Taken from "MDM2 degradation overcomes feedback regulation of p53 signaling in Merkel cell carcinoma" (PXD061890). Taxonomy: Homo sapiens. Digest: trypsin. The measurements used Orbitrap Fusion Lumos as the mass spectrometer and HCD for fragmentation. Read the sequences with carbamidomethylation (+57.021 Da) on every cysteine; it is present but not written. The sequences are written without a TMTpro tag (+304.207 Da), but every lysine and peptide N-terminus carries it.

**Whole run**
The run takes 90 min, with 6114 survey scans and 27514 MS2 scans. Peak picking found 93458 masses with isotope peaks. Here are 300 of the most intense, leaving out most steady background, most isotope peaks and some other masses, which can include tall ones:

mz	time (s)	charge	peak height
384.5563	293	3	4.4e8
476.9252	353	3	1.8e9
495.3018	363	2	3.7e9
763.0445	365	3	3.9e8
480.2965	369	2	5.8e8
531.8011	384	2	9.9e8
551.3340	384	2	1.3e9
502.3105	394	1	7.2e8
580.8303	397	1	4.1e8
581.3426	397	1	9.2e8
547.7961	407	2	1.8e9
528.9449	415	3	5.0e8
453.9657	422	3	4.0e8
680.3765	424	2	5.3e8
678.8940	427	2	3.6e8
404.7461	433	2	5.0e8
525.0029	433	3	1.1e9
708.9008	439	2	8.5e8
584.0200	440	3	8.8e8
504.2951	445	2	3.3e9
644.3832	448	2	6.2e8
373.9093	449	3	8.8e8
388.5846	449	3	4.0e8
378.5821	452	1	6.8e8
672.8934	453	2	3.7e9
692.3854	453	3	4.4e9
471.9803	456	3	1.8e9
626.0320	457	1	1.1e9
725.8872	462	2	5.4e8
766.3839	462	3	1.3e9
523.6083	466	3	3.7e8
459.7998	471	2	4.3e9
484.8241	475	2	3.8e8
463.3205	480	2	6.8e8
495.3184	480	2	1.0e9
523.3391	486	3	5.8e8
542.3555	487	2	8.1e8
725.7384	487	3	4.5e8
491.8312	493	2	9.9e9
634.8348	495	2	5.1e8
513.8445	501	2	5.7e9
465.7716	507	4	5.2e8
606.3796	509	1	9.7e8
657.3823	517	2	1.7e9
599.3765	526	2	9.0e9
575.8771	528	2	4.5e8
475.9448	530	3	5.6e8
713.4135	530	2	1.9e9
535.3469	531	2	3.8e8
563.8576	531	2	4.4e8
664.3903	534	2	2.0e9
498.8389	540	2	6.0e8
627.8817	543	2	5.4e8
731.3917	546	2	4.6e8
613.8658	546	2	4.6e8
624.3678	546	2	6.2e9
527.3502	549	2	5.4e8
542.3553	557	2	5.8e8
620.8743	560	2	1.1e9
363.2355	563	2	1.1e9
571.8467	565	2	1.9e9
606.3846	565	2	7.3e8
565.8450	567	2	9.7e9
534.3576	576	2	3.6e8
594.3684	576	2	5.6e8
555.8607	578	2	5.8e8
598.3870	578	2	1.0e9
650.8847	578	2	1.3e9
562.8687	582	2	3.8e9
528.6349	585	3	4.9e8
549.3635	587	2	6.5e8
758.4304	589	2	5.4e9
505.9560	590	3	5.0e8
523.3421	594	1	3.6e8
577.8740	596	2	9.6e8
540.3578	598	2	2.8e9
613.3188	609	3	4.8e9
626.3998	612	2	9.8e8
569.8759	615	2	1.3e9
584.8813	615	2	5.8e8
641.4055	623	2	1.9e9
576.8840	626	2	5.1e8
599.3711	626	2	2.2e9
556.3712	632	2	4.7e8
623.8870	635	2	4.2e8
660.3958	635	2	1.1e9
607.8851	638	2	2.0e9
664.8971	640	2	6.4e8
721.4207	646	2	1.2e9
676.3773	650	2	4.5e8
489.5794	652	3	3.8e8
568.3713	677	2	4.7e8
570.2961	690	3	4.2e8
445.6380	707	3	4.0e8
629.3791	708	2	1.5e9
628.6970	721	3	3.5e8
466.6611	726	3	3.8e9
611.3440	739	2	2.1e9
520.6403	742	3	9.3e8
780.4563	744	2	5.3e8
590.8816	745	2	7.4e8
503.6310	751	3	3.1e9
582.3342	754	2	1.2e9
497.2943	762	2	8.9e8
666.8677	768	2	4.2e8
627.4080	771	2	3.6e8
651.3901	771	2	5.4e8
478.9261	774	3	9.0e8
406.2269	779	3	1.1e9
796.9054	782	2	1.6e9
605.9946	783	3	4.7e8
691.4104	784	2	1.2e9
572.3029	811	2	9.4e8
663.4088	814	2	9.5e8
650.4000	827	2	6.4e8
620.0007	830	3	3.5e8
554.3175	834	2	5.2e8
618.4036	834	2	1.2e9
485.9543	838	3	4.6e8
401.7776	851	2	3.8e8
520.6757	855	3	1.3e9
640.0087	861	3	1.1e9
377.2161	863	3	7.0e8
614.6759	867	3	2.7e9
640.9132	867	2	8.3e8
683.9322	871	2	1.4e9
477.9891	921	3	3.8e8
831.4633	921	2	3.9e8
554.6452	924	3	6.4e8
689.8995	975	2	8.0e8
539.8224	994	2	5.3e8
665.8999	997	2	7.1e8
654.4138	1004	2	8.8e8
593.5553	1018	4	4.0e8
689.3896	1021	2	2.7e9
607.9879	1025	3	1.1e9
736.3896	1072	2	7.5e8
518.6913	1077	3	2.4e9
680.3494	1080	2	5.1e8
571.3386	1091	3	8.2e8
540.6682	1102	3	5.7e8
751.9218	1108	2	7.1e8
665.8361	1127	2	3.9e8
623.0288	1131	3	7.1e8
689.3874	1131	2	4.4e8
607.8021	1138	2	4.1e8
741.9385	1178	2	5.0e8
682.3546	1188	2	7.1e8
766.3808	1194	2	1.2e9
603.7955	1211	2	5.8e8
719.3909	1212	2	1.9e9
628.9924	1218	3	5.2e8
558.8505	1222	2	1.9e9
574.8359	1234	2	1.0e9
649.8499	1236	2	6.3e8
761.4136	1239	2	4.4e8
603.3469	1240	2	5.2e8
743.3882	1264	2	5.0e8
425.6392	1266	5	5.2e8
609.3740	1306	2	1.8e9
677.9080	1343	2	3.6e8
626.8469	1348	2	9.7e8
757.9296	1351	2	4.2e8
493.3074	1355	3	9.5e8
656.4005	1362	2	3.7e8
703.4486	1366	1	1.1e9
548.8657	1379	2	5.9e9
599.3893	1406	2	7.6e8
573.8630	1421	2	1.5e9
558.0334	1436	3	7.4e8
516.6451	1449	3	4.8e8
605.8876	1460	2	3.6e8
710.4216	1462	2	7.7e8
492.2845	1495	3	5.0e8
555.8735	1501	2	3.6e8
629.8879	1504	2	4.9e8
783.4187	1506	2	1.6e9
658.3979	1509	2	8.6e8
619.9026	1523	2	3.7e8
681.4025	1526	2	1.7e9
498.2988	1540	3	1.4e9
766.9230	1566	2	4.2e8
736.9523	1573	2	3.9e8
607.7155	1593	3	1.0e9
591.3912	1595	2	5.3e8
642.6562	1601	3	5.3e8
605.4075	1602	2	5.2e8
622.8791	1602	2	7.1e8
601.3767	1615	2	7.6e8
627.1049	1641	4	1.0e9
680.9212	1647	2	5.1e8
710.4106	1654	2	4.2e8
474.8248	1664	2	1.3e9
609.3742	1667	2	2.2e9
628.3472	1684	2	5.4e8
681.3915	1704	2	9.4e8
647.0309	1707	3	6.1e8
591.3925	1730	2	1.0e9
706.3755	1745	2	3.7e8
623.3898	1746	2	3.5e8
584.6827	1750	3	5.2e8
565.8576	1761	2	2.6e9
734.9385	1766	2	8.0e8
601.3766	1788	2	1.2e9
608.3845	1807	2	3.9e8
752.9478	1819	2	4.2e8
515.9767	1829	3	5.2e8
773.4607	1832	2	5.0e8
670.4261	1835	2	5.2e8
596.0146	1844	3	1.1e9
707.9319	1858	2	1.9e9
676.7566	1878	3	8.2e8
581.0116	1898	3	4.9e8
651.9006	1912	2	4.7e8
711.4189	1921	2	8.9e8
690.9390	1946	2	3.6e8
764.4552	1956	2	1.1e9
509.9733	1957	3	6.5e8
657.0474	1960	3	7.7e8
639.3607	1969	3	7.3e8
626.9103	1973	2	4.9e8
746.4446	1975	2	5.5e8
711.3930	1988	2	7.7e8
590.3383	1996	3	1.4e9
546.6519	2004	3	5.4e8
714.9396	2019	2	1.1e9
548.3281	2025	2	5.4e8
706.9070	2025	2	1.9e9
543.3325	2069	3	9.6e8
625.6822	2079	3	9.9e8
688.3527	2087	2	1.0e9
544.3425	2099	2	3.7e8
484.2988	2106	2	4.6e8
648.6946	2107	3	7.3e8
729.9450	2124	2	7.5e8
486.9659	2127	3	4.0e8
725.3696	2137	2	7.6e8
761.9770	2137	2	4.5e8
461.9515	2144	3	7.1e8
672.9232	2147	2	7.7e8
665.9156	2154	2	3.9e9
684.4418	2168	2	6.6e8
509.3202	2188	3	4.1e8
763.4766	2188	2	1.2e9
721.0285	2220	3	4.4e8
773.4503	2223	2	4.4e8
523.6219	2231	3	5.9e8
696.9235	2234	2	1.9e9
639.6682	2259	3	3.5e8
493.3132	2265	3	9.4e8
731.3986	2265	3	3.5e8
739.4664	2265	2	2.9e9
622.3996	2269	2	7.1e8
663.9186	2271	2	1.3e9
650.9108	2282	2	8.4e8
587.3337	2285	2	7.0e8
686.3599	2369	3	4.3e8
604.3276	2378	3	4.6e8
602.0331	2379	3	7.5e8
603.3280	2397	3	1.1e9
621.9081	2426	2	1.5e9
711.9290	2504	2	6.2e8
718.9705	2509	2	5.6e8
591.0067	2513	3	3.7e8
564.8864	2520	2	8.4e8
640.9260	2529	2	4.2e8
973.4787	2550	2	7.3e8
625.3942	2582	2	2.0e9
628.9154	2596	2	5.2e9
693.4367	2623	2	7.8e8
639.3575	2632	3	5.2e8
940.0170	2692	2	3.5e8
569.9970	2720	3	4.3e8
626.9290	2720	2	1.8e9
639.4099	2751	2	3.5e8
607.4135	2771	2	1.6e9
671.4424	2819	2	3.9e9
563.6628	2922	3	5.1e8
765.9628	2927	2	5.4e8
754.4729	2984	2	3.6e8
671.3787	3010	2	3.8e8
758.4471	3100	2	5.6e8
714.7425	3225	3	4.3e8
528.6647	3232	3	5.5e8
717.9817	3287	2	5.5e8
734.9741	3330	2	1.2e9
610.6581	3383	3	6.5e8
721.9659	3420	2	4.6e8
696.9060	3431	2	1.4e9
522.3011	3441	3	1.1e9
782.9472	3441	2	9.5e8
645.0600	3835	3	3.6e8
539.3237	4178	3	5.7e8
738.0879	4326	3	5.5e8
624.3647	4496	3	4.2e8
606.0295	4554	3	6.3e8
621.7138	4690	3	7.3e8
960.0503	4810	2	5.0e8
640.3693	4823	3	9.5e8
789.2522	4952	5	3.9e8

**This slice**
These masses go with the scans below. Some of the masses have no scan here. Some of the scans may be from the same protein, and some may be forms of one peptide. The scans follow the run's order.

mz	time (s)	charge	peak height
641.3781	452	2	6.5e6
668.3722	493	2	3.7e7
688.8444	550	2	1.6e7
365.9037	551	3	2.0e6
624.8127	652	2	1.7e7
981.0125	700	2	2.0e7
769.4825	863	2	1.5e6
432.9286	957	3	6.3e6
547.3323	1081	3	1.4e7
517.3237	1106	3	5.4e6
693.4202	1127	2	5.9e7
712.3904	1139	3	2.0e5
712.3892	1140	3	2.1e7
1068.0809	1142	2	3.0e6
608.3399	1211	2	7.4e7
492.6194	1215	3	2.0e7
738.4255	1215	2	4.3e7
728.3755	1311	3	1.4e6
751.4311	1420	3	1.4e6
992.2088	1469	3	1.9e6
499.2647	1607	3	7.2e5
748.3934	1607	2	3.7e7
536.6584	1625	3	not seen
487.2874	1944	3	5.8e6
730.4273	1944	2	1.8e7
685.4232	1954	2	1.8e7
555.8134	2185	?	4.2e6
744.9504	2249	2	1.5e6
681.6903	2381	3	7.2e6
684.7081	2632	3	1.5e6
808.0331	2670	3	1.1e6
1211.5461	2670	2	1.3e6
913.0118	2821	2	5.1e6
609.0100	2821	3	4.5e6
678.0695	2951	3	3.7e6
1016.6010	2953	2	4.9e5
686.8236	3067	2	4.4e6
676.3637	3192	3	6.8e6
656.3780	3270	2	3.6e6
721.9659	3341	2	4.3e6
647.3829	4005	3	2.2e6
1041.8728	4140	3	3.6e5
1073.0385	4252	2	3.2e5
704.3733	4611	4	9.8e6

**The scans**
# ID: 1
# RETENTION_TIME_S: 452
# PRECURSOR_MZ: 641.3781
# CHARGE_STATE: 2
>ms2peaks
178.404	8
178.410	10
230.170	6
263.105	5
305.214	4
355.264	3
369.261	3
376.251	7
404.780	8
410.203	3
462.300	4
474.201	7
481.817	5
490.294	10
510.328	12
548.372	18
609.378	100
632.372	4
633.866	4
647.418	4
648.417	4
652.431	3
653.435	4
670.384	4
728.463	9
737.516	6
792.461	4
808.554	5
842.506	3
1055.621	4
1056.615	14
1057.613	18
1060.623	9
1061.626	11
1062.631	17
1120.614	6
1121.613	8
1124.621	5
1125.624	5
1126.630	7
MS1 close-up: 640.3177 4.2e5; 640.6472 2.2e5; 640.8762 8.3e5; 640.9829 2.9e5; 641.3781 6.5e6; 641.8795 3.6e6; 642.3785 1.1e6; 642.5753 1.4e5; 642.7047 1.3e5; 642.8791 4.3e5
Match: KAPGGPM[Oxidation] (confidence 0.50)
From: Spliceosome associated factor 3, U4/U6 recycling protein (SART3, Q15020), if the peptide is right
What each peak is:
263.11,y2
305.21,intact tag
410.20,y5-64
474.20,y5
481.82,b4^2
510.33,b5^2
609.38,prec-64^2
632.37,prec-18^2
737.52,b1
808.55,b2

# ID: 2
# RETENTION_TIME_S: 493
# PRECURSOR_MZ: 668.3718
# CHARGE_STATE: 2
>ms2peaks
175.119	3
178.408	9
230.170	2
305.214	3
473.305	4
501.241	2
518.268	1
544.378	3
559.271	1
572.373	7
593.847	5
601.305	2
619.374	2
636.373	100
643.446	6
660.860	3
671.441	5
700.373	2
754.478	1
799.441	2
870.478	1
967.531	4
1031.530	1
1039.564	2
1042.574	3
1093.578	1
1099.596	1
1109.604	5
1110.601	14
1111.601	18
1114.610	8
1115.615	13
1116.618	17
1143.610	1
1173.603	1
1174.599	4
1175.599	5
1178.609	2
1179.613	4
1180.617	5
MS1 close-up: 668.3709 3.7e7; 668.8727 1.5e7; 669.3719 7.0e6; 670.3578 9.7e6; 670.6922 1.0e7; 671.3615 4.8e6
Match: PAVVM[Oxidation]QGSAR (confidence 0.80)
From: DNA-directed RNA polymerase II subunit RPB1 (POLR2A, P24928), if the peptide is right
What each peak is:
175.12,y1
305.21,intact tag
473.31,b2
501.24,y5-17
518.27,y5
544.38,a3
572.37,b3
601.31,y6-64
636.37,prec-64^2
643.45,a4
671.44,b4
700.37,y7-64
754.48,b5-64
799.44,y8-64
870.48,y9-64
1143.61,b9-18

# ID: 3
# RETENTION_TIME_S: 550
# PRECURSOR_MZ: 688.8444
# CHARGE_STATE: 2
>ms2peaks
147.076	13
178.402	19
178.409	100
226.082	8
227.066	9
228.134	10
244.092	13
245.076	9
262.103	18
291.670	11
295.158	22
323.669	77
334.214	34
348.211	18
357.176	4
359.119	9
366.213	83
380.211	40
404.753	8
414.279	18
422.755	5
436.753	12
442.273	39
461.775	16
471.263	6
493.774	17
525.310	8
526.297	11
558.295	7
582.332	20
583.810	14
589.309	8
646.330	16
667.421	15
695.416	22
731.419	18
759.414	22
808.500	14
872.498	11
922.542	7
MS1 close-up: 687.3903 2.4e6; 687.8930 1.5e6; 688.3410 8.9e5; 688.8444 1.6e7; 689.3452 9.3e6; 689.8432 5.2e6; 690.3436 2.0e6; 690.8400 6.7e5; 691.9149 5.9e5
Match: HM[Oxidation]GILNEDQ (confidence 0.99)
From: YEATS domain-containing protein 2 (YEATS2, Q9ULM3)
What each peak is:
147.08,y1
244.09,y2-18
245.08,y2-17
262.10,y2
357.18,internal LNE
359.12,internal NED
380.21,b4^2
414.28,a1
436.75,b5^2
442.27,b1
493.77,b6^2
525.31,b2-64
558.30,b7^2
582.33,b3-64
589.31,b2
646.33,b3
695.42,b4-64
731.42,a4
759.41,b4
808.50,b5-64
872.50,b5
922.54,b6-64

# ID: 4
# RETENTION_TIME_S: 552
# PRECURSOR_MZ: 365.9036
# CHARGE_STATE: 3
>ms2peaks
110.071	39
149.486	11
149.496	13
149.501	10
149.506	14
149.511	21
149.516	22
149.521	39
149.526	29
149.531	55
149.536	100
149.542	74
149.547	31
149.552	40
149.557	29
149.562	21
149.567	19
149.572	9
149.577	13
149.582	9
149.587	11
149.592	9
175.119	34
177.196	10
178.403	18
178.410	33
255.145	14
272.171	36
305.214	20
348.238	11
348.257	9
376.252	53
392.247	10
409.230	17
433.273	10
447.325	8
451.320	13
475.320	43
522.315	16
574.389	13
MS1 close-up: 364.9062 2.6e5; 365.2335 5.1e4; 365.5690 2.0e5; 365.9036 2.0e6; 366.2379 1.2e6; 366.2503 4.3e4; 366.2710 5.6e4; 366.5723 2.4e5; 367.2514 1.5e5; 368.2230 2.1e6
Match: AVVLHPR (confidence 0.99)
From: Pleiotropic regulator 1 (PLRG1, O43660)
What each peak is:
110.07,imm. H
175.12,y1
255.15,y2-17
272.17,y2
305.21,intact tag
348.26,a1
376.25,b1
409.23,y3
447.33,a2
475.32,b2
522.32,y4
574.39,b3

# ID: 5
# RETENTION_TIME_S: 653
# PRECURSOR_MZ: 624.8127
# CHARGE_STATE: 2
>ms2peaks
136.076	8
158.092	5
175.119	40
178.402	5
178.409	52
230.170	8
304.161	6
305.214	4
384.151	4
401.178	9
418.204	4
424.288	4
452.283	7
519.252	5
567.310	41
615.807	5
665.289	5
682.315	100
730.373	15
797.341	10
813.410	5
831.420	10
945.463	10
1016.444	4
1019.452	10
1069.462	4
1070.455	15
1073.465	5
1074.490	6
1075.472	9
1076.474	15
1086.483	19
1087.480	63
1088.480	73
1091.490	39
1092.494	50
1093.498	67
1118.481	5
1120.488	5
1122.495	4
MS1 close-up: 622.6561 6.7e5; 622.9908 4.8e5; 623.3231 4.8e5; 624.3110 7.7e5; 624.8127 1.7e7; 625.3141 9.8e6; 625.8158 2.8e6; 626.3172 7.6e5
Match: FDYTNER (confidence 0.99)
From: DNA-directed RNA polymerase II subunit RPB1 (POLR2A, P24928)
What each peak is:
136.08,imm. Y
158.09,y1-17
175.12,y1
304.16,y2
305.21,intact tag
401.18,y3-17
418.20,y3
424.29,a1
452.28,b1
519.25,y4
567.31,b2
615.81,prec-18^2
665.29,y5-17
682.32,y5
730.37,b3
797.34,y6
813.41,b4-18
831.42,b4
945.46,b5

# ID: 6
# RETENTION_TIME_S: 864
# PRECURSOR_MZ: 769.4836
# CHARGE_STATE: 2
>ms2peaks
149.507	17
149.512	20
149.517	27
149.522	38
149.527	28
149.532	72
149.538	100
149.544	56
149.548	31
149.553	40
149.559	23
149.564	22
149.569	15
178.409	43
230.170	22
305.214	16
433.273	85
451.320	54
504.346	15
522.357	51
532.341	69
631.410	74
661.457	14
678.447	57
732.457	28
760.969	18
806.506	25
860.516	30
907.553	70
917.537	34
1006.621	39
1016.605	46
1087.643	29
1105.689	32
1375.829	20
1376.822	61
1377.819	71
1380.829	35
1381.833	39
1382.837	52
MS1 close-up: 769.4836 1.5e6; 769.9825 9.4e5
Match: QVVTQGVAK (confidence 0.99)
From: YEATS domain-containing protein 2 (YEATS2, Q9ULM3)
What each peak is:
305.21,intact tag
433.27,b1
451.32,y1
504.35,a2
522.36,y2
532.34,b2
631.41,b3
678.45,y4
732.46,b4
760.97,prec-17^2
806.51,y5
860.52,b5
907.55,y6
917.54,b6
1006.62,y7
1016.61,b7
1087.64,b8
1105.69,y8

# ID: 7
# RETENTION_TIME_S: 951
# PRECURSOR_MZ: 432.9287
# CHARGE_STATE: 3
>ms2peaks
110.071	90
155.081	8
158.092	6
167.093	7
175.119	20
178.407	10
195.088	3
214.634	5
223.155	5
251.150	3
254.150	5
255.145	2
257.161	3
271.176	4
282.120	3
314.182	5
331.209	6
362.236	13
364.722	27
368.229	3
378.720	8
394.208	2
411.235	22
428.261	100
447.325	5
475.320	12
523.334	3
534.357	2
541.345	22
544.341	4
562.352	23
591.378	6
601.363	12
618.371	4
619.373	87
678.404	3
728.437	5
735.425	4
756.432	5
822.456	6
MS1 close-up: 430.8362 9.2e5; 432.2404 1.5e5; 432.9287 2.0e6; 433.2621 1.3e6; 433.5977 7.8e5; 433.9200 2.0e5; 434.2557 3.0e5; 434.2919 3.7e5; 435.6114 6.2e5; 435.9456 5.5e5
Match: GLSGHLPGVR (confidence 0.99)
From: Zinc finger FYVE domain-containing protein 1 (ZFYVE1, Q9HBF4)
What each peak is:
110.07,imm. H
155.08,internal PG
158.09,y1-17
167.09,internal GH-28
175.12,y1
195.09,internal GH
214.63,y4^2
223.16,internal HL-28
251.15,internal HL
254.15,internal PGV
257.16,y2-17
271.18,y5^2
282.12,internal SGH
314.18,y3-17
331.21,y3
362.24,b1
378.72,b5^2
411.24,y4-17
428.26,y4
447.33,a2
475.32,b2
534.36,a3
541.35,y5
544.34,b3-18
562.35,b3
591.38,a4
601.36,b4-18
619.37,b4
678.40,y6
728.44,a5
735.43,y7
756.43,b5
822.46,y8

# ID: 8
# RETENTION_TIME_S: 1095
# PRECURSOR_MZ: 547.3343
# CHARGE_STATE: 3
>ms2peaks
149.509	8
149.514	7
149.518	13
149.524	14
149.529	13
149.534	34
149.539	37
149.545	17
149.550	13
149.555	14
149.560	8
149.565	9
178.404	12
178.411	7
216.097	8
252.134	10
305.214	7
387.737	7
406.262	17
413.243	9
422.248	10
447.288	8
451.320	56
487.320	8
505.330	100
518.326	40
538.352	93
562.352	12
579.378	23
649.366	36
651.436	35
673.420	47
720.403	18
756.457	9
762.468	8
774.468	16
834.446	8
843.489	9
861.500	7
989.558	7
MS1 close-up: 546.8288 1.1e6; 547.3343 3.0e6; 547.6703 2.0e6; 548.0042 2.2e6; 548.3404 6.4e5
Match: TVPATSQLSK (confidence 0.99)
From: YEATS domain-containing protein 2 (YEATS2, Q9ULM3)
What each peak is:
216.10,internal SQ
305.21,intact tag
406.26,b1
451.32,y1
487.32,b2-18
505.33,b2
538.35,y2
651.44,y3
673.42,b4
756.46,b5-18
762.47,y4-17
774.47,b5
843.49,b6-18
861.50,b6
989.56,b7

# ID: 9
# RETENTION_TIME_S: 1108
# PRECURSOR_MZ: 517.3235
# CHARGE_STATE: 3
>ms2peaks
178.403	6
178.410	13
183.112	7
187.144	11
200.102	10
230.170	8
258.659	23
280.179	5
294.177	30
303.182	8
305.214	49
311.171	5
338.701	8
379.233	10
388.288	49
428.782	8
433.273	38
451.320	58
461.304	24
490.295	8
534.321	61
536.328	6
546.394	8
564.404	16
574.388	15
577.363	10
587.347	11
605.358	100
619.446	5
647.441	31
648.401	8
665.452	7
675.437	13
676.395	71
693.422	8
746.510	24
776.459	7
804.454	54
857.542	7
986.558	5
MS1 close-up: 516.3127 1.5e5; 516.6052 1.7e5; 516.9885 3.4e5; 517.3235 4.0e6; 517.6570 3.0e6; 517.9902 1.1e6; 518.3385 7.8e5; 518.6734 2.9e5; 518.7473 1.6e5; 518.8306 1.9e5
Match: QTAAQVT[Dehydrated]LK (confidence 0.85)
From: Core histone macro-H2A.2 (MACROH2A2, Q9P0M6)
What each peak is:
183.11,internal VT[Dehydrated]
200.10,internal AQ
305.21,intact tag
311.17,internal QVT[Dehydrated]
428.78,y5-18^2
433.27,b1
451.32,y1
534.32,b2
546.39,y2-18
564.40,y2
577.36,a3
587.35,b3-18
605.36,b3
647.44,y3
648.40,a4
676.40,b4
746.51,y4
776.46,a5
804.45,b5
857.54,y5-17
986.56,b7

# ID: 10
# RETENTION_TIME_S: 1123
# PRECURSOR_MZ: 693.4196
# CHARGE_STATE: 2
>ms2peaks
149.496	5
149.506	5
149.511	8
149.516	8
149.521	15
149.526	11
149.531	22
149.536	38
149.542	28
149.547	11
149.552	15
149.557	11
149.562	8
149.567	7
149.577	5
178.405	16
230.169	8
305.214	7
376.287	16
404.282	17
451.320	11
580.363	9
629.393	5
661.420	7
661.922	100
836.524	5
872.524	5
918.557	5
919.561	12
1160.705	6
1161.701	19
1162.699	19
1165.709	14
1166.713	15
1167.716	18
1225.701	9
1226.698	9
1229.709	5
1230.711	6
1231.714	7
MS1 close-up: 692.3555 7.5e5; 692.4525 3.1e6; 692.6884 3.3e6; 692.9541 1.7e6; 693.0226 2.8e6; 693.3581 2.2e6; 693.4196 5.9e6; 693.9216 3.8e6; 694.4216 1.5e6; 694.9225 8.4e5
Match: VM[Oxidation]AAIEK (confidence 0.90)
From: B-cell CLL/lymphoma 7 protein family member A (BCL7A, Q4VC05) (or a close relative)
What each peak is:
305.21,intact tag
376.29,a1
404.28,b1
451.32,y1
580.36,y2
629.39,b4-64
661.42,prec-64^2
918.56,y6-64

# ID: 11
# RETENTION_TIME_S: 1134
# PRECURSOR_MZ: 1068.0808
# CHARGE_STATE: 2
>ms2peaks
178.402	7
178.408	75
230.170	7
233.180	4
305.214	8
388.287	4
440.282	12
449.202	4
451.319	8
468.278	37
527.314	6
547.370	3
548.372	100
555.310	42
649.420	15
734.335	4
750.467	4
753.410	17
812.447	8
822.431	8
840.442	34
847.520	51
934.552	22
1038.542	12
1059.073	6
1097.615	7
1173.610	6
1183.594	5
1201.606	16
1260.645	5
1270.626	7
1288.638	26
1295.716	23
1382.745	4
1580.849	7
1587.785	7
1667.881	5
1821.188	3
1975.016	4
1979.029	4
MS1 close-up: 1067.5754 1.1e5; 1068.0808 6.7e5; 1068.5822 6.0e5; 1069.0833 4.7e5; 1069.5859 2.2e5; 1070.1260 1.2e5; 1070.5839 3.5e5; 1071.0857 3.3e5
Match: YSPTSPTYSPTTPK (confidence 0.99)
From: DNA-directed RNA polymerase II subunit RPB1 (POLR2A, P24928)
What each peak is:
305.21,intact tag
440.28,a1
449.20,internal SPTY
451.32,y1
468.28,b1
527.31,a2
548.37,y2
555.31,b2
649.42,y3
750.47,y4
753.41,b4
812.45,a5
822.43,b5-18
840.44,b5
847.52,y5
934.55,y6
1038.54,b7
1059.07,prec-18^2
1097.62,y7
1173.61,a8
1183.59,b8-18
1201.61,b8
1260.65,a9
1270.63,b9-18
1288.64,b9
1295.72,y9
1382.75,y10
1580.85,y12
1587.79,b12
1667.88,y13

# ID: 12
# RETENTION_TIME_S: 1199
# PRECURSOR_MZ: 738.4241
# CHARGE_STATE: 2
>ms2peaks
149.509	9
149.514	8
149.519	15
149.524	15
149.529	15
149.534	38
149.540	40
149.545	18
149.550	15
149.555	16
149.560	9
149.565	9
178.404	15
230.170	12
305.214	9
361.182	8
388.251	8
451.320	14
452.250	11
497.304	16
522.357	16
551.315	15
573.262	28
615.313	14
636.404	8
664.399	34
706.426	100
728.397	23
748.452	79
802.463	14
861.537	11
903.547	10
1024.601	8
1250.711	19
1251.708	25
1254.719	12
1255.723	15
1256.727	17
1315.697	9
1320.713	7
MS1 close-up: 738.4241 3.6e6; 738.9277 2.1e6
Match: M[Oxidation]YLPEAK (confidence 0.99)
From: Cleavage and polyadenylation specificity factor subunit 1 (CPSF1, Q10570)
What each peak is:
305.21,intact tag
451.32,y1
452.25,b1
522.36,y2
551.32,b2-64
615.31,b2
664.40,b3-64
706.43,prec-64^2
728.40,b3
748.45,y4
861.54,y5
1024.60,y6

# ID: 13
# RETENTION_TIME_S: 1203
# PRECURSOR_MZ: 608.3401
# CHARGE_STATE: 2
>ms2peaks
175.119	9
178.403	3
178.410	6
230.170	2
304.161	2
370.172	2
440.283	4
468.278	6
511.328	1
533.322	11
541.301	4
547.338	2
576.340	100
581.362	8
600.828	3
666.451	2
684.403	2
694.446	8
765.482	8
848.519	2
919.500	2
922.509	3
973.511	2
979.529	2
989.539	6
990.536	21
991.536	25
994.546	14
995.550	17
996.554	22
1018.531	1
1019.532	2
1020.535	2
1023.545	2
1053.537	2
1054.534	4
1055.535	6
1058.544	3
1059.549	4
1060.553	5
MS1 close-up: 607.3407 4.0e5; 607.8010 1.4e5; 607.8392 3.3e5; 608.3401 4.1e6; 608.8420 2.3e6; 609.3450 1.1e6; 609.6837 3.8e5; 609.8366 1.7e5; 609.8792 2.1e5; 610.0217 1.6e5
Match: YLLAM[Oxidation]ER (confidence 0.90)
From: Spliceosome associated factor 3, U4/U6 recycling protein (SART3, Q15020)
What each peak is:
175.12,y1
304.16,y2
440.28,a1
468.28,b1
576.34,prec-64^2
581.36,b2
666.45,a3
684.40,y6-64
694.45,b3
765.48,b4
848.52,b5-64
1023.55,b6-18

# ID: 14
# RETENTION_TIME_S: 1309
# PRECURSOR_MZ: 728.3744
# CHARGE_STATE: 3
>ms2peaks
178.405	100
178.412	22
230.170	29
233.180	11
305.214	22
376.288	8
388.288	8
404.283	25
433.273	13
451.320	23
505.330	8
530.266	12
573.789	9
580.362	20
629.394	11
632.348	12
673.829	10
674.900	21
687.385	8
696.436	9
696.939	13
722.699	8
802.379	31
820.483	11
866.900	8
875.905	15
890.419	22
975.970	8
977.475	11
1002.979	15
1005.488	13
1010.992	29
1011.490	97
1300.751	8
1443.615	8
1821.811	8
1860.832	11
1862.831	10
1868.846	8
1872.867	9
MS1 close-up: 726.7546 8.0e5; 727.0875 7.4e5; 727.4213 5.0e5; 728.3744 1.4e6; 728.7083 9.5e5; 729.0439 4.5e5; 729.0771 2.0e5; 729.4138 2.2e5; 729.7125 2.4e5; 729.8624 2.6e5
Match: VTSQQFEAEAADEK + a sodium ion in place of a proton (+21.982 Da) (site open) (confidence 0.40)
From: Tetratricopeptide repeat protein 33 (TTC33, Q6PID6), if the peptide is right
What each peak is:
305.21,intact tag
376.29,a1
404.28,b1
451.32,y1
505.33,b2
530.27,y7^2
580.36,y2
722.70,prec-17^3
890.42,y13^2

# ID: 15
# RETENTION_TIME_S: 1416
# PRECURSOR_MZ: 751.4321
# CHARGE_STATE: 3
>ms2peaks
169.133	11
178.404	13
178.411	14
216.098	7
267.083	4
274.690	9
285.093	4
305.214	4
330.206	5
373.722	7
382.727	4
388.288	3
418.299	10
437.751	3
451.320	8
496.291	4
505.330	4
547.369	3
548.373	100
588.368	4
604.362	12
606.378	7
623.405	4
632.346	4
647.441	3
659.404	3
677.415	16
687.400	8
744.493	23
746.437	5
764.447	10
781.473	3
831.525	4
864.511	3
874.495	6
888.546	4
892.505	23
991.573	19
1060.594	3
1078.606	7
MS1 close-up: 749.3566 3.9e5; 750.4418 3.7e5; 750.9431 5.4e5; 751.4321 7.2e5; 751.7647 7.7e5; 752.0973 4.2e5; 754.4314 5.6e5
Match: ISTASQVSQGTGSPVPK (confidence 0.99)
From: YEATS domain-containing protein 2 (YEATS2, Q9ULM3)
What each peak is:
216.10,internal SQ
274.69,y2^2
305.21,intact tag
418.30,b1
451.32,y1
505.33,b2
548.37,y2
588.37,b3-18
606.38,b3
647.44,y3
659.40,b4-18
677.42,b4
744.49,y4
746.44,b5-18
764.45,b5
831.53,y5
864.51,a6
888.55,y6
892.51,b6
991.57,b7
1060.59,b8-18
1078.61,b8

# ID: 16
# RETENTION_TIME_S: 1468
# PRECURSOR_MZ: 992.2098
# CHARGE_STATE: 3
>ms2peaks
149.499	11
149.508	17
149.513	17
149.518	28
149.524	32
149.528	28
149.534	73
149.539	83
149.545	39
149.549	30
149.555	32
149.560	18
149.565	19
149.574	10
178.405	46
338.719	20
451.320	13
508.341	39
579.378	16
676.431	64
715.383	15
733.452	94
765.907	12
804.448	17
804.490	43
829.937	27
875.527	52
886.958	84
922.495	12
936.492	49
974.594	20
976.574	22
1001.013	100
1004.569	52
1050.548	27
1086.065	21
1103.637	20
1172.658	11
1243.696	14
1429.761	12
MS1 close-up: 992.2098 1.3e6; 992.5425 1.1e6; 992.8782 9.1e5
Match: RVEN[Deamidated]SIPAAGETQNVEVAAGPAGK (confidence 0.95)
From: Spliceosome associated factor 3, U4/U6 recycling protein (SART3, Q15020)
What each peak is:
338.72,y4^2
451.32,y1
508.34,y2
579.38,y3
676.43,y4
715.38,b11^2
733.45,y5
765.91,b12^2
804.45,b4
804.49,y6
829.94,b13^2
875.53,y7
886.96,b14^2
936.49,b15^2
974.59,y8
976.57,a6
1001.01,b16^2
1004.57,b6
1050.55,b17^2
1086.07,b18^2
1103.64,y9
1172.66,b8
1243.70,b9
1429.76,b11

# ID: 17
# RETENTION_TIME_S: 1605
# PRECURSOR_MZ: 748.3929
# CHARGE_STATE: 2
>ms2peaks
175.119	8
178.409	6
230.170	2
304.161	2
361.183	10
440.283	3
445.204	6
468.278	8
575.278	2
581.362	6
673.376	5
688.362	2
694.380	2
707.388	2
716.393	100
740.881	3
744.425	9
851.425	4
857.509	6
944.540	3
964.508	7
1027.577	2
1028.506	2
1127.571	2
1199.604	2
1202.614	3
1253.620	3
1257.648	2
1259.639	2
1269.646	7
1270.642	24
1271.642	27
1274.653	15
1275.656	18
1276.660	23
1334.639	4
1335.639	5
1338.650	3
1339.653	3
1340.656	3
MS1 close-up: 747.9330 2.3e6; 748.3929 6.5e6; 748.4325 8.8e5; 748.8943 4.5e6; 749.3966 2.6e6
Match: YLYLSTM[Oxidation]ER (confidence 0.90)
From: Cleavage and polyadenylation specificity factor subunit 1 (CPSF1, Q10570)
What each peak is:
175.12,y1
304.16,y2
440.28,a1
468.28,b1
575.28,y5-64
581.36,b2
688.36,y6-64
716.39,prec-64^2
744.43,b3
851.43,y7-64
857.51,b4
944.54,b5
964.51,y8-64
1027.58,b6-18
1028.51,y8

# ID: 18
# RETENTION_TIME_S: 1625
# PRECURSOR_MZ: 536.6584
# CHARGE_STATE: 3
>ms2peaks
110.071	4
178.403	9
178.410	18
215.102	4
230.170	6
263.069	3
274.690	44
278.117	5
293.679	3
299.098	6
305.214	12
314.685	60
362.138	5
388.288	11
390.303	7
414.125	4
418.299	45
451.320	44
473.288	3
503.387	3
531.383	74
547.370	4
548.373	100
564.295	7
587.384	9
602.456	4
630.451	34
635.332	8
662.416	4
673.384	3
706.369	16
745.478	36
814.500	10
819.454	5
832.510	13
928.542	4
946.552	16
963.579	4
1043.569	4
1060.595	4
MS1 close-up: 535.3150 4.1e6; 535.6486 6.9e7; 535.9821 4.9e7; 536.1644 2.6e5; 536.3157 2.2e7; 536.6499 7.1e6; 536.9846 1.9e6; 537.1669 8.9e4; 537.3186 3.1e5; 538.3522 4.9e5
Match: LLVDSNNPK (confidence 0.99)
From: DNA-directed RNA polymerase II subunit RPB1 (POLR2A, P24928)
What each peak is:
215.10,internal VD
274.69,y2^2
305.21,intact tag
390.30,a1
418.30,b1
451.32,y1
503.39,a2
531.38,b2
548.37,y2
602.46,a3
630.45,b3
662.42,y3
745.48,b4
814.50,b5-18
832.51,b5
928.54,b6-18
946.55,b6
1043.57,b7-17
1060.60,b7

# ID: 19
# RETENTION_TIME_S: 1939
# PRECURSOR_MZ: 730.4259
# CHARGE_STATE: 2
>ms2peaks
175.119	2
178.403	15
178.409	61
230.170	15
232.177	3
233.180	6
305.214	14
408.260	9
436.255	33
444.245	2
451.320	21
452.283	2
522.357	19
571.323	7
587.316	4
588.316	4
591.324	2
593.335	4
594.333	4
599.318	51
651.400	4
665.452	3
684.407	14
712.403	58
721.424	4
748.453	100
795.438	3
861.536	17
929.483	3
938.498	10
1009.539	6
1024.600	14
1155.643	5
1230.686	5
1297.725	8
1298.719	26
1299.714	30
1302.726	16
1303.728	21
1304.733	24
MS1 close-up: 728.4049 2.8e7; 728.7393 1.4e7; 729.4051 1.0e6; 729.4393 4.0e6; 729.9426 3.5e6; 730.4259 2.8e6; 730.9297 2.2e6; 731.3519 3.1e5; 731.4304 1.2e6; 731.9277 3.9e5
Relative to scan 12, the neutral mass is about 16.00 Da lighter. The peaks in common include that scan's y1, y2, y4, y5 and y6. Shifted by that mass: that scan's b1 to 436.26, b2 to 599.32, b3 to 712.40.
Match: MYLPEAK (confidence 0.99)
From: Cleavage and polyadenylation specificity factor subunit 1 (CPSF1, Q10570)
What each peak is:
305.21,intact tag
408.26,a1
436.26,b1
451.32,y1
522.36,y2
571.32,a2
599.32,b2
651.40,y3
684.41,a3
712.40,b3
721.42,prec-18^2
748.45,y4
861.54,y5
938.50,b5
1009.54,b6
1024.60,y6

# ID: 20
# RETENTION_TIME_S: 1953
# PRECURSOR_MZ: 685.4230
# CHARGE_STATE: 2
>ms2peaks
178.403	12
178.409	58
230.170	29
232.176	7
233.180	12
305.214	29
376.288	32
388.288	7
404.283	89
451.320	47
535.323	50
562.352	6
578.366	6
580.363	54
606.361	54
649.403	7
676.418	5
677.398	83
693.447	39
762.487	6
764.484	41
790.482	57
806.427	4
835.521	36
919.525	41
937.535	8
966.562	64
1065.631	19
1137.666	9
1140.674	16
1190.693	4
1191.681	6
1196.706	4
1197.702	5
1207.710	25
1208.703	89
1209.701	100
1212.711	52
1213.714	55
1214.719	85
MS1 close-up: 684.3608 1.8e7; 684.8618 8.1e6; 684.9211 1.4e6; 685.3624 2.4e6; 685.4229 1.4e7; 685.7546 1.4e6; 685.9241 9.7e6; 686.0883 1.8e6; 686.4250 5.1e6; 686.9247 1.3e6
Relative to scan 10, the neutral mass is about 15.99 Da lighter. Recurring here: that scan's b1, y1 and y2.
Match: VMAAIEK (confidence 0.99)
From: B-cell CLL/lymphoma 7 protein family member A (BCL7A, Q4VC05) (or a close relative)
What each peak is:
305.21,intact tag
376.29,a1
404.28,b1
451.32,y1
535.32,b2
562.35,y2-18
578.37,a3
580.36,y2
606.36,b3
649.40,a4
676.42,prec-18^2
677.40,b4
693.45,y3
762.49,a5
764.48,y4
790.48,b5
835.52,y5
919.53,b6
966.56,y6

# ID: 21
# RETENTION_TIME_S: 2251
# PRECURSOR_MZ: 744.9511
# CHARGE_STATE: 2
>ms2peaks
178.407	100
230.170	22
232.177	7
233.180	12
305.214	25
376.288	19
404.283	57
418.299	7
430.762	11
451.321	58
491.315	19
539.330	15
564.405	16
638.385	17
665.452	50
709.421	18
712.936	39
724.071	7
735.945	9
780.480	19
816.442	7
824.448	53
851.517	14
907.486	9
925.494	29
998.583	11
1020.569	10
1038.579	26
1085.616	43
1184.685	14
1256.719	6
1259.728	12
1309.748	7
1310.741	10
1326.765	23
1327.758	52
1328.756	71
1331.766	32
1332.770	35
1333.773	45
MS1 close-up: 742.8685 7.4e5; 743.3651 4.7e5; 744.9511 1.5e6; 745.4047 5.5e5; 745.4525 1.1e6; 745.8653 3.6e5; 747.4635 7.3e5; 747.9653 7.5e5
Match: VSFADTIK (confidence 0.99)
From: Outer kinetochore KNL1 complex subunit KNL1 (KNL1, Q8NG31)
What each peak is:
305.21,intact tag
376.29,a1
404.28,b1
451.32,y1
491.32,b2
564.41,y2
638.39,b3
665.45,y3
709.42,b4
735.95,prec-18^2
780.48,y4
824.45,b5
851.52,y5
907.49,b6-18
925.49,b6
998.58,y6
1020.57,b7-18
1038.58,b7
1085.62,y7

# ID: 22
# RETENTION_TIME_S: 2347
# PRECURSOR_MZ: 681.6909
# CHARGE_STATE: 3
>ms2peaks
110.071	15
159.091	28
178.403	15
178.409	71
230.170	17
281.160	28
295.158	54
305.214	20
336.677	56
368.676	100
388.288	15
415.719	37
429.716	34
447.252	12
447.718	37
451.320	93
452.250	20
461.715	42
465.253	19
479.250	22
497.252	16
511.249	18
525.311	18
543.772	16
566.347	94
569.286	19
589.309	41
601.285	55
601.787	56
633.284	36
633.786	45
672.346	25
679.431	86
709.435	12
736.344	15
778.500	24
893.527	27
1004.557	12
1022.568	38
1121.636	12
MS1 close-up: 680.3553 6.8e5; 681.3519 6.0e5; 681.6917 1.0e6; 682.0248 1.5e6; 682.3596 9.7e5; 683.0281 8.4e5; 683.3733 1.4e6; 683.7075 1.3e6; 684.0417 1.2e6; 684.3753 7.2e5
Match: M[Oxidation]HM[Oxidation]WVEDVLDK (confidence 0.99)
From: Prenylcysteine oxidase 1 (PCYOX1, Q9UHG3)
What each peak is:
110.07,imm. H
159.09,imm. W
295.16,b2^2
305.21,intact tag
368.68,b3^2
451.32,y1
452.25,b1
461.72,b4^2
511.25,b5^2
525.31,b2-64
566.35,y2
589.31,b2
633.28,b7^2
633.79,b7^2+i
672.35,b3-64
679.43,y3
736.34,b3
778.50,y4
893.53,y5
1004.56,y6-18
1022.57,y6
1121.64,y7

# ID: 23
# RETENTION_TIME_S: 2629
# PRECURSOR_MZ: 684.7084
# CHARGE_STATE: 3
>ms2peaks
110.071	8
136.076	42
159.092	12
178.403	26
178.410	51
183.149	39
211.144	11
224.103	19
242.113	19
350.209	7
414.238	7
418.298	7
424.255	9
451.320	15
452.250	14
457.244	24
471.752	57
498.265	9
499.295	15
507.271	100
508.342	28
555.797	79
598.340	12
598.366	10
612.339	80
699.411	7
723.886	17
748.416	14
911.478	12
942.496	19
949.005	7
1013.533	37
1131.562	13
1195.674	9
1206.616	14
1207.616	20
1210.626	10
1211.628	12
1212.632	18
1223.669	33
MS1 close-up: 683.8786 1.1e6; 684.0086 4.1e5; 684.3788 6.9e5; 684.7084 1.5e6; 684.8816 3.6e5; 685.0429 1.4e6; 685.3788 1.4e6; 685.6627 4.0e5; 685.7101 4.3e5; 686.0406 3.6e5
Match: SVEQYYGWNIGK (confidence 0.90)
From: YEATS domain-containing protein 2 (YEATS2, Q9ULM3)
What each peak is:
136.08,imm. Y
159.09,imm. W
451.32,y1
508.34,y2
748.42,b4
911.48,b5
1131.56,b7

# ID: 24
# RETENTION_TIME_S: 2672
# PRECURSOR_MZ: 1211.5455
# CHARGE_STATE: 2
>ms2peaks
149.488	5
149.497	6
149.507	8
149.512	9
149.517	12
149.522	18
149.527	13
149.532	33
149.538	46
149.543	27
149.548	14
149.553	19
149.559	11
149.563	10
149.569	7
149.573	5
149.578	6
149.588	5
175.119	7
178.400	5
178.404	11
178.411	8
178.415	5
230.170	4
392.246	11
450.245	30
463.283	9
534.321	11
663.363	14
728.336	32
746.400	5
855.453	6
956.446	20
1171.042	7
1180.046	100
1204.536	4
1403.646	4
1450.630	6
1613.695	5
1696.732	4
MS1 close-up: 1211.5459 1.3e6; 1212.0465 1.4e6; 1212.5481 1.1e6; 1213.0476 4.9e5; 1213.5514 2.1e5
Match: SAAEM[Oxidation]YGSSFDLDYDFQR (confidence 0.99)
From: a variant or close relative of Heterogeneous nuclear ribonucleoproteins C1/C2 (HNRNPC, P07910)
What each peak is:
175.12,y1
392.25,b1
450.25,y3
463.28,b2
534.32,b3
663.36,b4
728.34,y5
746.40,b5-64
956.45,y7
1204.54,b9

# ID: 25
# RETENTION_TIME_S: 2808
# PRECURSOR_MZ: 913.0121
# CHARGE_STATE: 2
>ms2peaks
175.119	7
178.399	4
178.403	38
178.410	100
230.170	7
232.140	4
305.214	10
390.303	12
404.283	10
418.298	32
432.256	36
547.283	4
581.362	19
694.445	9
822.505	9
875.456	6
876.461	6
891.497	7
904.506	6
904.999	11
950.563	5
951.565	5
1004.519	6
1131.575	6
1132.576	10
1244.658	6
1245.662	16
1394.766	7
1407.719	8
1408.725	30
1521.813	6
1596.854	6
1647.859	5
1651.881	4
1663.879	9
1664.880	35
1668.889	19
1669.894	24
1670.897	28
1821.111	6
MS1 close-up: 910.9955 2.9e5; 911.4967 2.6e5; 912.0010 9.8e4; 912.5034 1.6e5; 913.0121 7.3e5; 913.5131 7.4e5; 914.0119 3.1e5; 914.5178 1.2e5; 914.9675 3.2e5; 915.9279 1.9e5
Match: LYLQQTLNDTVGR (confidence 0.99)
From: Hypoxia-inducible factor 1-alpha inhibitor (HIF1AN, Q9NWT6)
What each peak is:
175.12,y1
232.14,y2
305.21,intact tag
390.30,a1
418.30,b1
432.26,y4
547.28,y5
581.36,b2
694.45,b3
822.51,b4
875.46,y8
876.46,y8+i
950.56,b5
951.57,b5+i
1131.58,y10
1244.66,y11
1407.72,y12

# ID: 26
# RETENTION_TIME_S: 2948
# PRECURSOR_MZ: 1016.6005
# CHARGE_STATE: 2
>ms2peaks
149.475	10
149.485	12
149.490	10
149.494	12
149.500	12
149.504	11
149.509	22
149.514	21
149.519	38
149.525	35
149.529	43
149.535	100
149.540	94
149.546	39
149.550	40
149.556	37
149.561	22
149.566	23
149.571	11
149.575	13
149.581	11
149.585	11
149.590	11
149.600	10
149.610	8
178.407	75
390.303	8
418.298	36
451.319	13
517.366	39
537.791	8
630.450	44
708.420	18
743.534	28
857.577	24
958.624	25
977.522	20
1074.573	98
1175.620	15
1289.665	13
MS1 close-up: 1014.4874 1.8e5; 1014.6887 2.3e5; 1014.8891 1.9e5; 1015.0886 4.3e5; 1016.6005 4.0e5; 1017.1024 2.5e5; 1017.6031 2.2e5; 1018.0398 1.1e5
Match: LVLINTPPGDQEK (confidence 0.99)
From: Putative hydroxypyruvate isomerase (HYI, Q5T013)
What each peak is:
390.30,a1
418.30,b1
451.32,y1
517.37,b2
537.79,y7^2
630.45,b3
708.42,y3
743.53,b4
857.58,b5
958.62,b6
977.52,y6
1074.57,y7
1175.62,y8
1289.67,y9

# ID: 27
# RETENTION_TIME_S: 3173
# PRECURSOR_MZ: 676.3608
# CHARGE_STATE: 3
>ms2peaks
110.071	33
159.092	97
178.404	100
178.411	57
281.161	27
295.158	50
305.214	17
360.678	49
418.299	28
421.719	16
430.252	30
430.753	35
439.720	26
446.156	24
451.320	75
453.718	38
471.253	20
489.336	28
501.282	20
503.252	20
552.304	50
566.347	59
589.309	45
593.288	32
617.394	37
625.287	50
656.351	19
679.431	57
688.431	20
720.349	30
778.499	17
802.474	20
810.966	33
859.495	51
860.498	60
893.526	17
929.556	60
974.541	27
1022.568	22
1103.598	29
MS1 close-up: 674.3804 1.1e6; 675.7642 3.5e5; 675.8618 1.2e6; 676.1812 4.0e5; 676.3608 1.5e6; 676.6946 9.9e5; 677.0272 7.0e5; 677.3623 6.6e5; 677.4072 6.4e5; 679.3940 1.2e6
Relative to scan 22, this peptide measures about 15.99 Da lighter. Shared peaks include scan 22's b2, b2^2, y1, y2, y3, y4, y5 and y6. Moved by the same mass, divided by the ion's charge: that scan's b3 to 720.35, b3^2 to 360.68, b4^2 to 453.72, b5^2 to 503.25, b7^2 to 625.29.
Match: M[Oxidation]HMWVEDVLDK (confidence 0.99)
From: Prenylcysteine oxidase 1 (PCYOX1, Q9UHG3)
What each peak is:
110.07,imm. H
159.09,imm. W
295.16,b2^2
305.21,intact tag
360.68,b3^2
451.32,y1
453.72,b4^2
503.25,b5^2
566.35,y2
589.31,b2
625.29,b7^2
656.35,b3-64
679.43,y3
720.35,b3
778.50,y4
893.53,y5
1022.57,y6

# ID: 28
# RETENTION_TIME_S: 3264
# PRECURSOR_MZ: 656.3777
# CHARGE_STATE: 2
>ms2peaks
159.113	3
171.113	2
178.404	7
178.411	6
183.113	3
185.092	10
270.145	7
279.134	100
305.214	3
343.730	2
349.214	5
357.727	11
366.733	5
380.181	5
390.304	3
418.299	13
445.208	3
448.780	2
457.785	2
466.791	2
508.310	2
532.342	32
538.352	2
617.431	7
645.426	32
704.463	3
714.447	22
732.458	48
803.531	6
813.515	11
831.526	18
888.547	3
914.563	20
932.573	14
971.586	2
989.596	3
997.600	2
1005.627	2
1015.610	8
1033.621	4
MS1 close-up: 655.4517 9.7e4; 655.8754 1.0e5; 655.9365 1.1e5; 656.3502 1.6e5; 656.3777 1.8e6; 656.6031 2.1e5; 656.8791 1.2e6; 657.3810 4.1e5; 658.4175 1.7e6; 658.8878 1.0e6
Match: LNLSVTTPY (confidence 0.99)
From: DNA-directed RNA polymerase II subunit RPB1 (POLR2A, P24928)
What each peak is:
279.13,y2
305.21,intact tag
380.18,y3
390.30,a1
418.30,b1
532.34,b2
617.43,a3
645.43,b3
704.46,a4
714.45,b4-18
732.46,b4
803.53,a5
813.52,b5-18
831.53,b5
914.56,b6-18
932.57,b6
1005.63,a7
1015.61,b7-18
1033.62,b7

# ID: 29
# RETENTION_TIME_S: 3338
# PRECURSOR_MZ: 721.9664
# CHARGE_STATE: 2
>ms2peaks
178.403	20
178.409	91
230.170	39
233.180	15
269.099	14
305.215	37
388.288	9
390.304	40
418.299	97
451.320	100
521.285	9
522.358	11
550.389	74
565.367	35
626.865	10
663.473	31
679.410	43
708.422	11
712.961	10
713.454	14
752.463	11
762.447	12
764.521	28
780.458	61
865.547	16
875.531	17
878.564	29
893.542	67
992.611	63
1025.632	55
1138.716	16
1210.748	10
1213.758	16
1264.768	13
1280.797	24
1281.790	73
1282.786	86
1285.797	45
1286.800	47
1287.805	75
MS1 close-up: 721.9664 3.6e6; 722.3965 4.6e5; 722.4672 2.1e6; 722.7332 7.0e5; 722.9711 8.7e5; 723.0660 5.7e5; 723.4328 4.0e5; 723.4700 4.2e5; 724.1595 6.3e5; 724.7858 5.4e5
Match: LFNTIVK (confidence 0.99)
From: Ras GTPase-activating protein 2 (RASA2, Q15283)
What each peak is:
305.22,intact tag
390.30,a1
418.30,b1
451.32,y1
550.39,y2
565.37,b2
663.47,y3
679.41,b3
712.96,prec-18^2
713.45,prec-17^2
752.46,a4
762.45,b4-18
764.52,y4
780.46,b4
865.55,a5
875.53,b5-18
878.56,y5
893.54,b5
992.61,b6
1025.63,y6

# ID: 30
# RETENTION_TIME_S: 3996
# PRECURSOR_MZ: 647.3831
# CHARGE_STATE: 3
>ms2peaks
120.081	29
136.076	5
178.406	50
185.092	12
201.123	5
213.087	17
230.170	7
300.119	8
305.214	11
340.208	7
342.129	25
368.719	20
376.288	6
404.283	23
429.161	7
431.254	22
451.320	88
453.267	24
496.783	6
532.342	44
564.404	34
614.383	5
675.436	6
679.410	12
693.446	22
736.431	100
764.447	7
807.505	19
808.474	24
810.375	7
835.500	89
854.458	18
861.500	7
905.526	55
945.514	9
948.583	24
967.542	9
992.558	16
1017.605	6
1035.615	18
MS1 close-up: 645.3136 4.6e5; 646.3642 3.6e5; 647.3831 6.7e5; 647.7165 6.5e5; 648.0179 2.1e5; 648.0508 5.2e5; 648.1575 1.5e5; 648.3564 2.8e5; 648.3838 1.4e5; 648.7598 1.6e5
Match: VQFGVLSPDELK (confidence 0.99)
From: DNA-directed RNA polymerase II subunit RPB1 (POLR2A, P24928)
What each peak is:
120.08,imm. F
185.09,internal SP
201.12,internal LS
213.09,internal PD
300.12,internal SPD
305.21,intact tag
342.13,internal PDE
376.29,a1
404.28,b1
429.16,internal SPDE
451.32,y1
453.27,y5^2
496.78,y6^2
532.34,b2
564.40,y2
675.44,y3-18
679.41,b3
693.45,y3
736.43,b4
807.51,a5
808.47,y4
835.50,b5
905.53,y5
948.58,b6
992.56,y6
1017.61,b7-18
1035.62,b7

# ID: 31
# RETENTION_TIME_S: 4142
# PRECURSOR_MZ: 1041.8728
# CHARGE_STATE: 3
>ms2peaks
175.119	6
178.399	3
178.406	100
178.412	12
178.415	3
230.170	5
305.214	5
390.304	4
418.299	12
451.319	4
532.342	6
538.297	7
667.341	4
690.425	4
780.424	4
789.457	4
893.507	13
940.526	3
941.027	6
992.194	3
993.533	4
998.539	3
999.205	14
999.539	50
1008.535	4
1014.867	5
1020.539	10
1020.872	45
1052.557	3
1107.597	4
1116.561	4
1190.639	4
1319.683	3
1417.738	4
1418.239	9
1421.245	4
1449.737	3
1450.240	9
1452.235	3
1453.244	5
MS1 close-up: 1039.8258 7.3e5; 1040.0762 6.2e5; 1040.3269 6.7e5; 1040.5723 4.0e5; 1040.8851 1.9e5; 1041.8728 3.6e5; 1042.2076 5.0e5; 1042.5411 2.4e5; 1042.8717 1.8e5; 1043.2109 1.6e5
Match: INWAM[Oxidation]EDKQEM[Oxidation]VDIIETVYR (confidence 0.99)
From: Thioredoxin-like protein 4A (TXNL4A, P83876)
What each peak is:
175.12,y1
305.21,intact tag
390.30,a1
418.30,b1
532.34,b2
538.30,y4
667.34,y5
690.43,a3
780.42,y6
789.46,b4
893.51,y7
1008.54,y8
1020.54,prec-64^3
1107.60,y9
1116.56,b7-64
1190.64,y10-64
1319.68,y11-64

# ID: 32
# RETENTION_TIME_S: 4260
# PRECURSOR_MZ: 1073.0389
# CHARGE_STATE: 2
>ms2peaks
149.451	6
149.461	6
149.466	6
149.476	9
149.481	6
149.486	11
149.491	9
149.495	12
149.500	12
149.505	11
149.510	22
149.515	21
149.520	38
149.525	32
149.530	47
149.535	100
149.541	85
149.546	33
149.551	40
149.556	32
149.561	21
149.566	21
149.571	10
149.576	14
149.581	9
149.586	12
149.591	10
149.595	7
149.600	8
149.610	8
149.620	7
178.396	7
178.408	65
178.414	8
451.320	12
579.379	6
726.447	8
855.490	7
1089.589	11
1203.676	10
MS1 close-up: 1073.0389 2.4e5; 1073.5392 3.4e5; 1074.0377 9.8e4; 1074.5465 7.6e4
Match: not identified

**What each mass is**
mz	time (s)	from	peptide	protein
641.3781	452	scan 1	KAPGGPM[Oxidation] (uncertain)	SART3, if the peptide is right
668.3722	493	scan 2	PAVVM[Oxidation]QGSAR (uncertain)	POLR2A, if the peptide is right
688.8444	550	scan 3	HM[Oxidation]GILNEDQ	YEATS2
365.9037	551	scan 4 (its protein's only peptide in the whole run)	AVVLHPR	PLRG1 (rests on one peptide)
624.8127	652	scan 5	FDYTNER	POLR2A
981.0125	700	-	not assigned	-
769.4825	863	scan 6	QVVTQGVAK	YEATS2
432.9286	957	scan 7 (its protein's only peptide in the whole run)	GLSGHLPGVR	ZFYVE1 (rests on one peptide)
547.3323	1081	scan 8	TVPATSQLSK	YEATS2
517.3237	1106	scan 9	QTAAQVT[Dehydrated]LK	MACROH2A2
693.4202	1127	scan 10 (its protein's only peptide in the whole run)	VM[Oxidation]AAIEK	BCL7A (or a close relative) (rests on one peptide)
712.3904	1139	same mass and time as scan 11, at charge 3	YSPTSPTYSPTTPK	POLR2A
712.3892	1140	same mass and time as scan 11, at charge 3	YSPTSPTYSPTTPK	POLR2A
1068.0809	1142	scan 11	YSPTSPTYSPTTPK	POLR2A
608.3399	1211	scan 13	YLLAM[Oxidation]ER	SART3
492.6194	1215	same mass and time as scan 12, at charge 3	M[Oxidation]YLPEAK	CPSF1
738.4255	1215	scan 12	M[Oxidation]YLPEAK	CPSF1
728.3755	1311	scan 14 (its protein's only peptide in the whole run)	VTSQQFEAEAADEK plus a sodium ion in place of a proton (+21.982 Da), site not determined (only a guess)	TTC33, if the peptide is right (rests on one peptide)
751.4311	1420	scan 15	ISTASQVSQGTGSPVPK	YEATS2
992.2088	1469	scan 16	RVEN[Deamidated]SIPAAGETQNVEVAAGPAGK	SART3
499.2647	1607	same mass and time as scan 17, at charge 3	YLYLSTM[Oxidation]ER	CPSF1
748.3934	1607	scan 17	YLYLSTM[Oxidation]ER	CPSF1
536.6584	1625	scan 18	LLVDSNNPK	POLR2A
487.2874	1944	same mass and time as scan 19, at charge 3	MYLPEAK	CPSF1
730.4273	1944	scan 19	MYLPEAK	CPSF1
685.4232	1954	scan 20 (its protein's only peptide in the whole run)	VMAAIEK	BCL7A (or a close relative) (rests on one peptide)
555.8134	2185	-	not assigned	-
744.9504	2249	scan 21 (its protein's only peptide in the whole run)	VSFADTIK	KNL1 (rests on one peptide)
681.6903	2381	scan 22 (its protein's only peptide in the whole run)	M[Oxidation]HM[Oxidation]WVEDVLDK	PCYOX1 (rests on one peptide)
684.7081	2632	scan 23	SVEQYYGWNIGK	YEATS2
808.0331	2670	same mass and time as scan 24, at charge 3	SAAEM[Oxidation]YGSSFDLDYDFQR	a variant or close relative of HNRNPC
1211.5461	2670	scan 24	SAAEM[Oxidation]YGSSFDLDYDFQR	a variant or close relative of HNRNPC
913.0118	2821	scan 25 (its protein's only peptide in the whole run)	LYLQQTLNDTVGR	HIF1AN (rests on one peptide)
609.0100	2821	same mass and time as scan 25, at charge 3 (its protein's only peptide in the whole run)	LYLQQTLNDTVGR	HIF1AN (rests on one peptide)
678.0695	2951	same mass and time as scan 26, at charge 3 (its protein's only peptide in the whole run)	LVLINTPPGDQEK	HYI (rests on one peptide)
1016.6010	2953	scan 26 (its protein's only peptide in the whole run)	LVLINTPPGDQEK	HYI (rests on one peptide)
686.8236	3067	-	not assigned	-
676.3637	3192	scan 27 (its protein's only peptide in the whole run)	M[Oxidation]HMWVEDVLDK	PCYOX1 (rests on one peptide)
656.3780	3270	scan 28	LNLSVTTPY	POLR2A
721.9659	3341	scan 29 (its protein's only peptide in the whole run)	LFNTIVK	RASA2 (rests on one peptide)
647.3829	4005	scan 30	VQFGVLSPDELK	POLR2A
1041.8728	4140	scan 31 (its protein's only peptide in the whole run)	INWAM[Oxidation]EDKQEM[Oxidation]VDIIETVYR	TXNL4A (rests on one peptide)
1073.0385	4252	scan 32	not assigned	-
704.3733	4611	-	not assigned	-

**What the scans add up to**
- Scans 3, 6, 8, 15 and 23: 5 peptides of YEATS domain-containing protein 2 (YEATS2, Q9ULM3). These scans cover residues 524-540, 691-699, 931-940, 1178-1189 and 1414-1422 of its 1422 residues.
- Scans 5, 11, 18, 28 and 30: 5 peptides of DNA-directed RNA polymerase II subunit RPB1 (POLR2A, P24928). These scans cover residues 21-32, 117-125, 484-492, 922-928 and 1874-1887 of its 1970 residues. Scan 2 may belong here too.
- Scans 12, 17 and 19: 2 peptides of Cleavage and polyadenylation specificity factor subunit 1 (CPSF1, Q10570). These scans cover residues 1282-1288 and 1407-1415 of its 1443 residues.
- Scans 13 and 16: 2 peptides of Spliceosome associated factor 3, U4/U6 recycling protein (SART3, Q15020). These scans cover residues 385-391 and 646-669 of its 963 residues. Scan 1 may belong here too.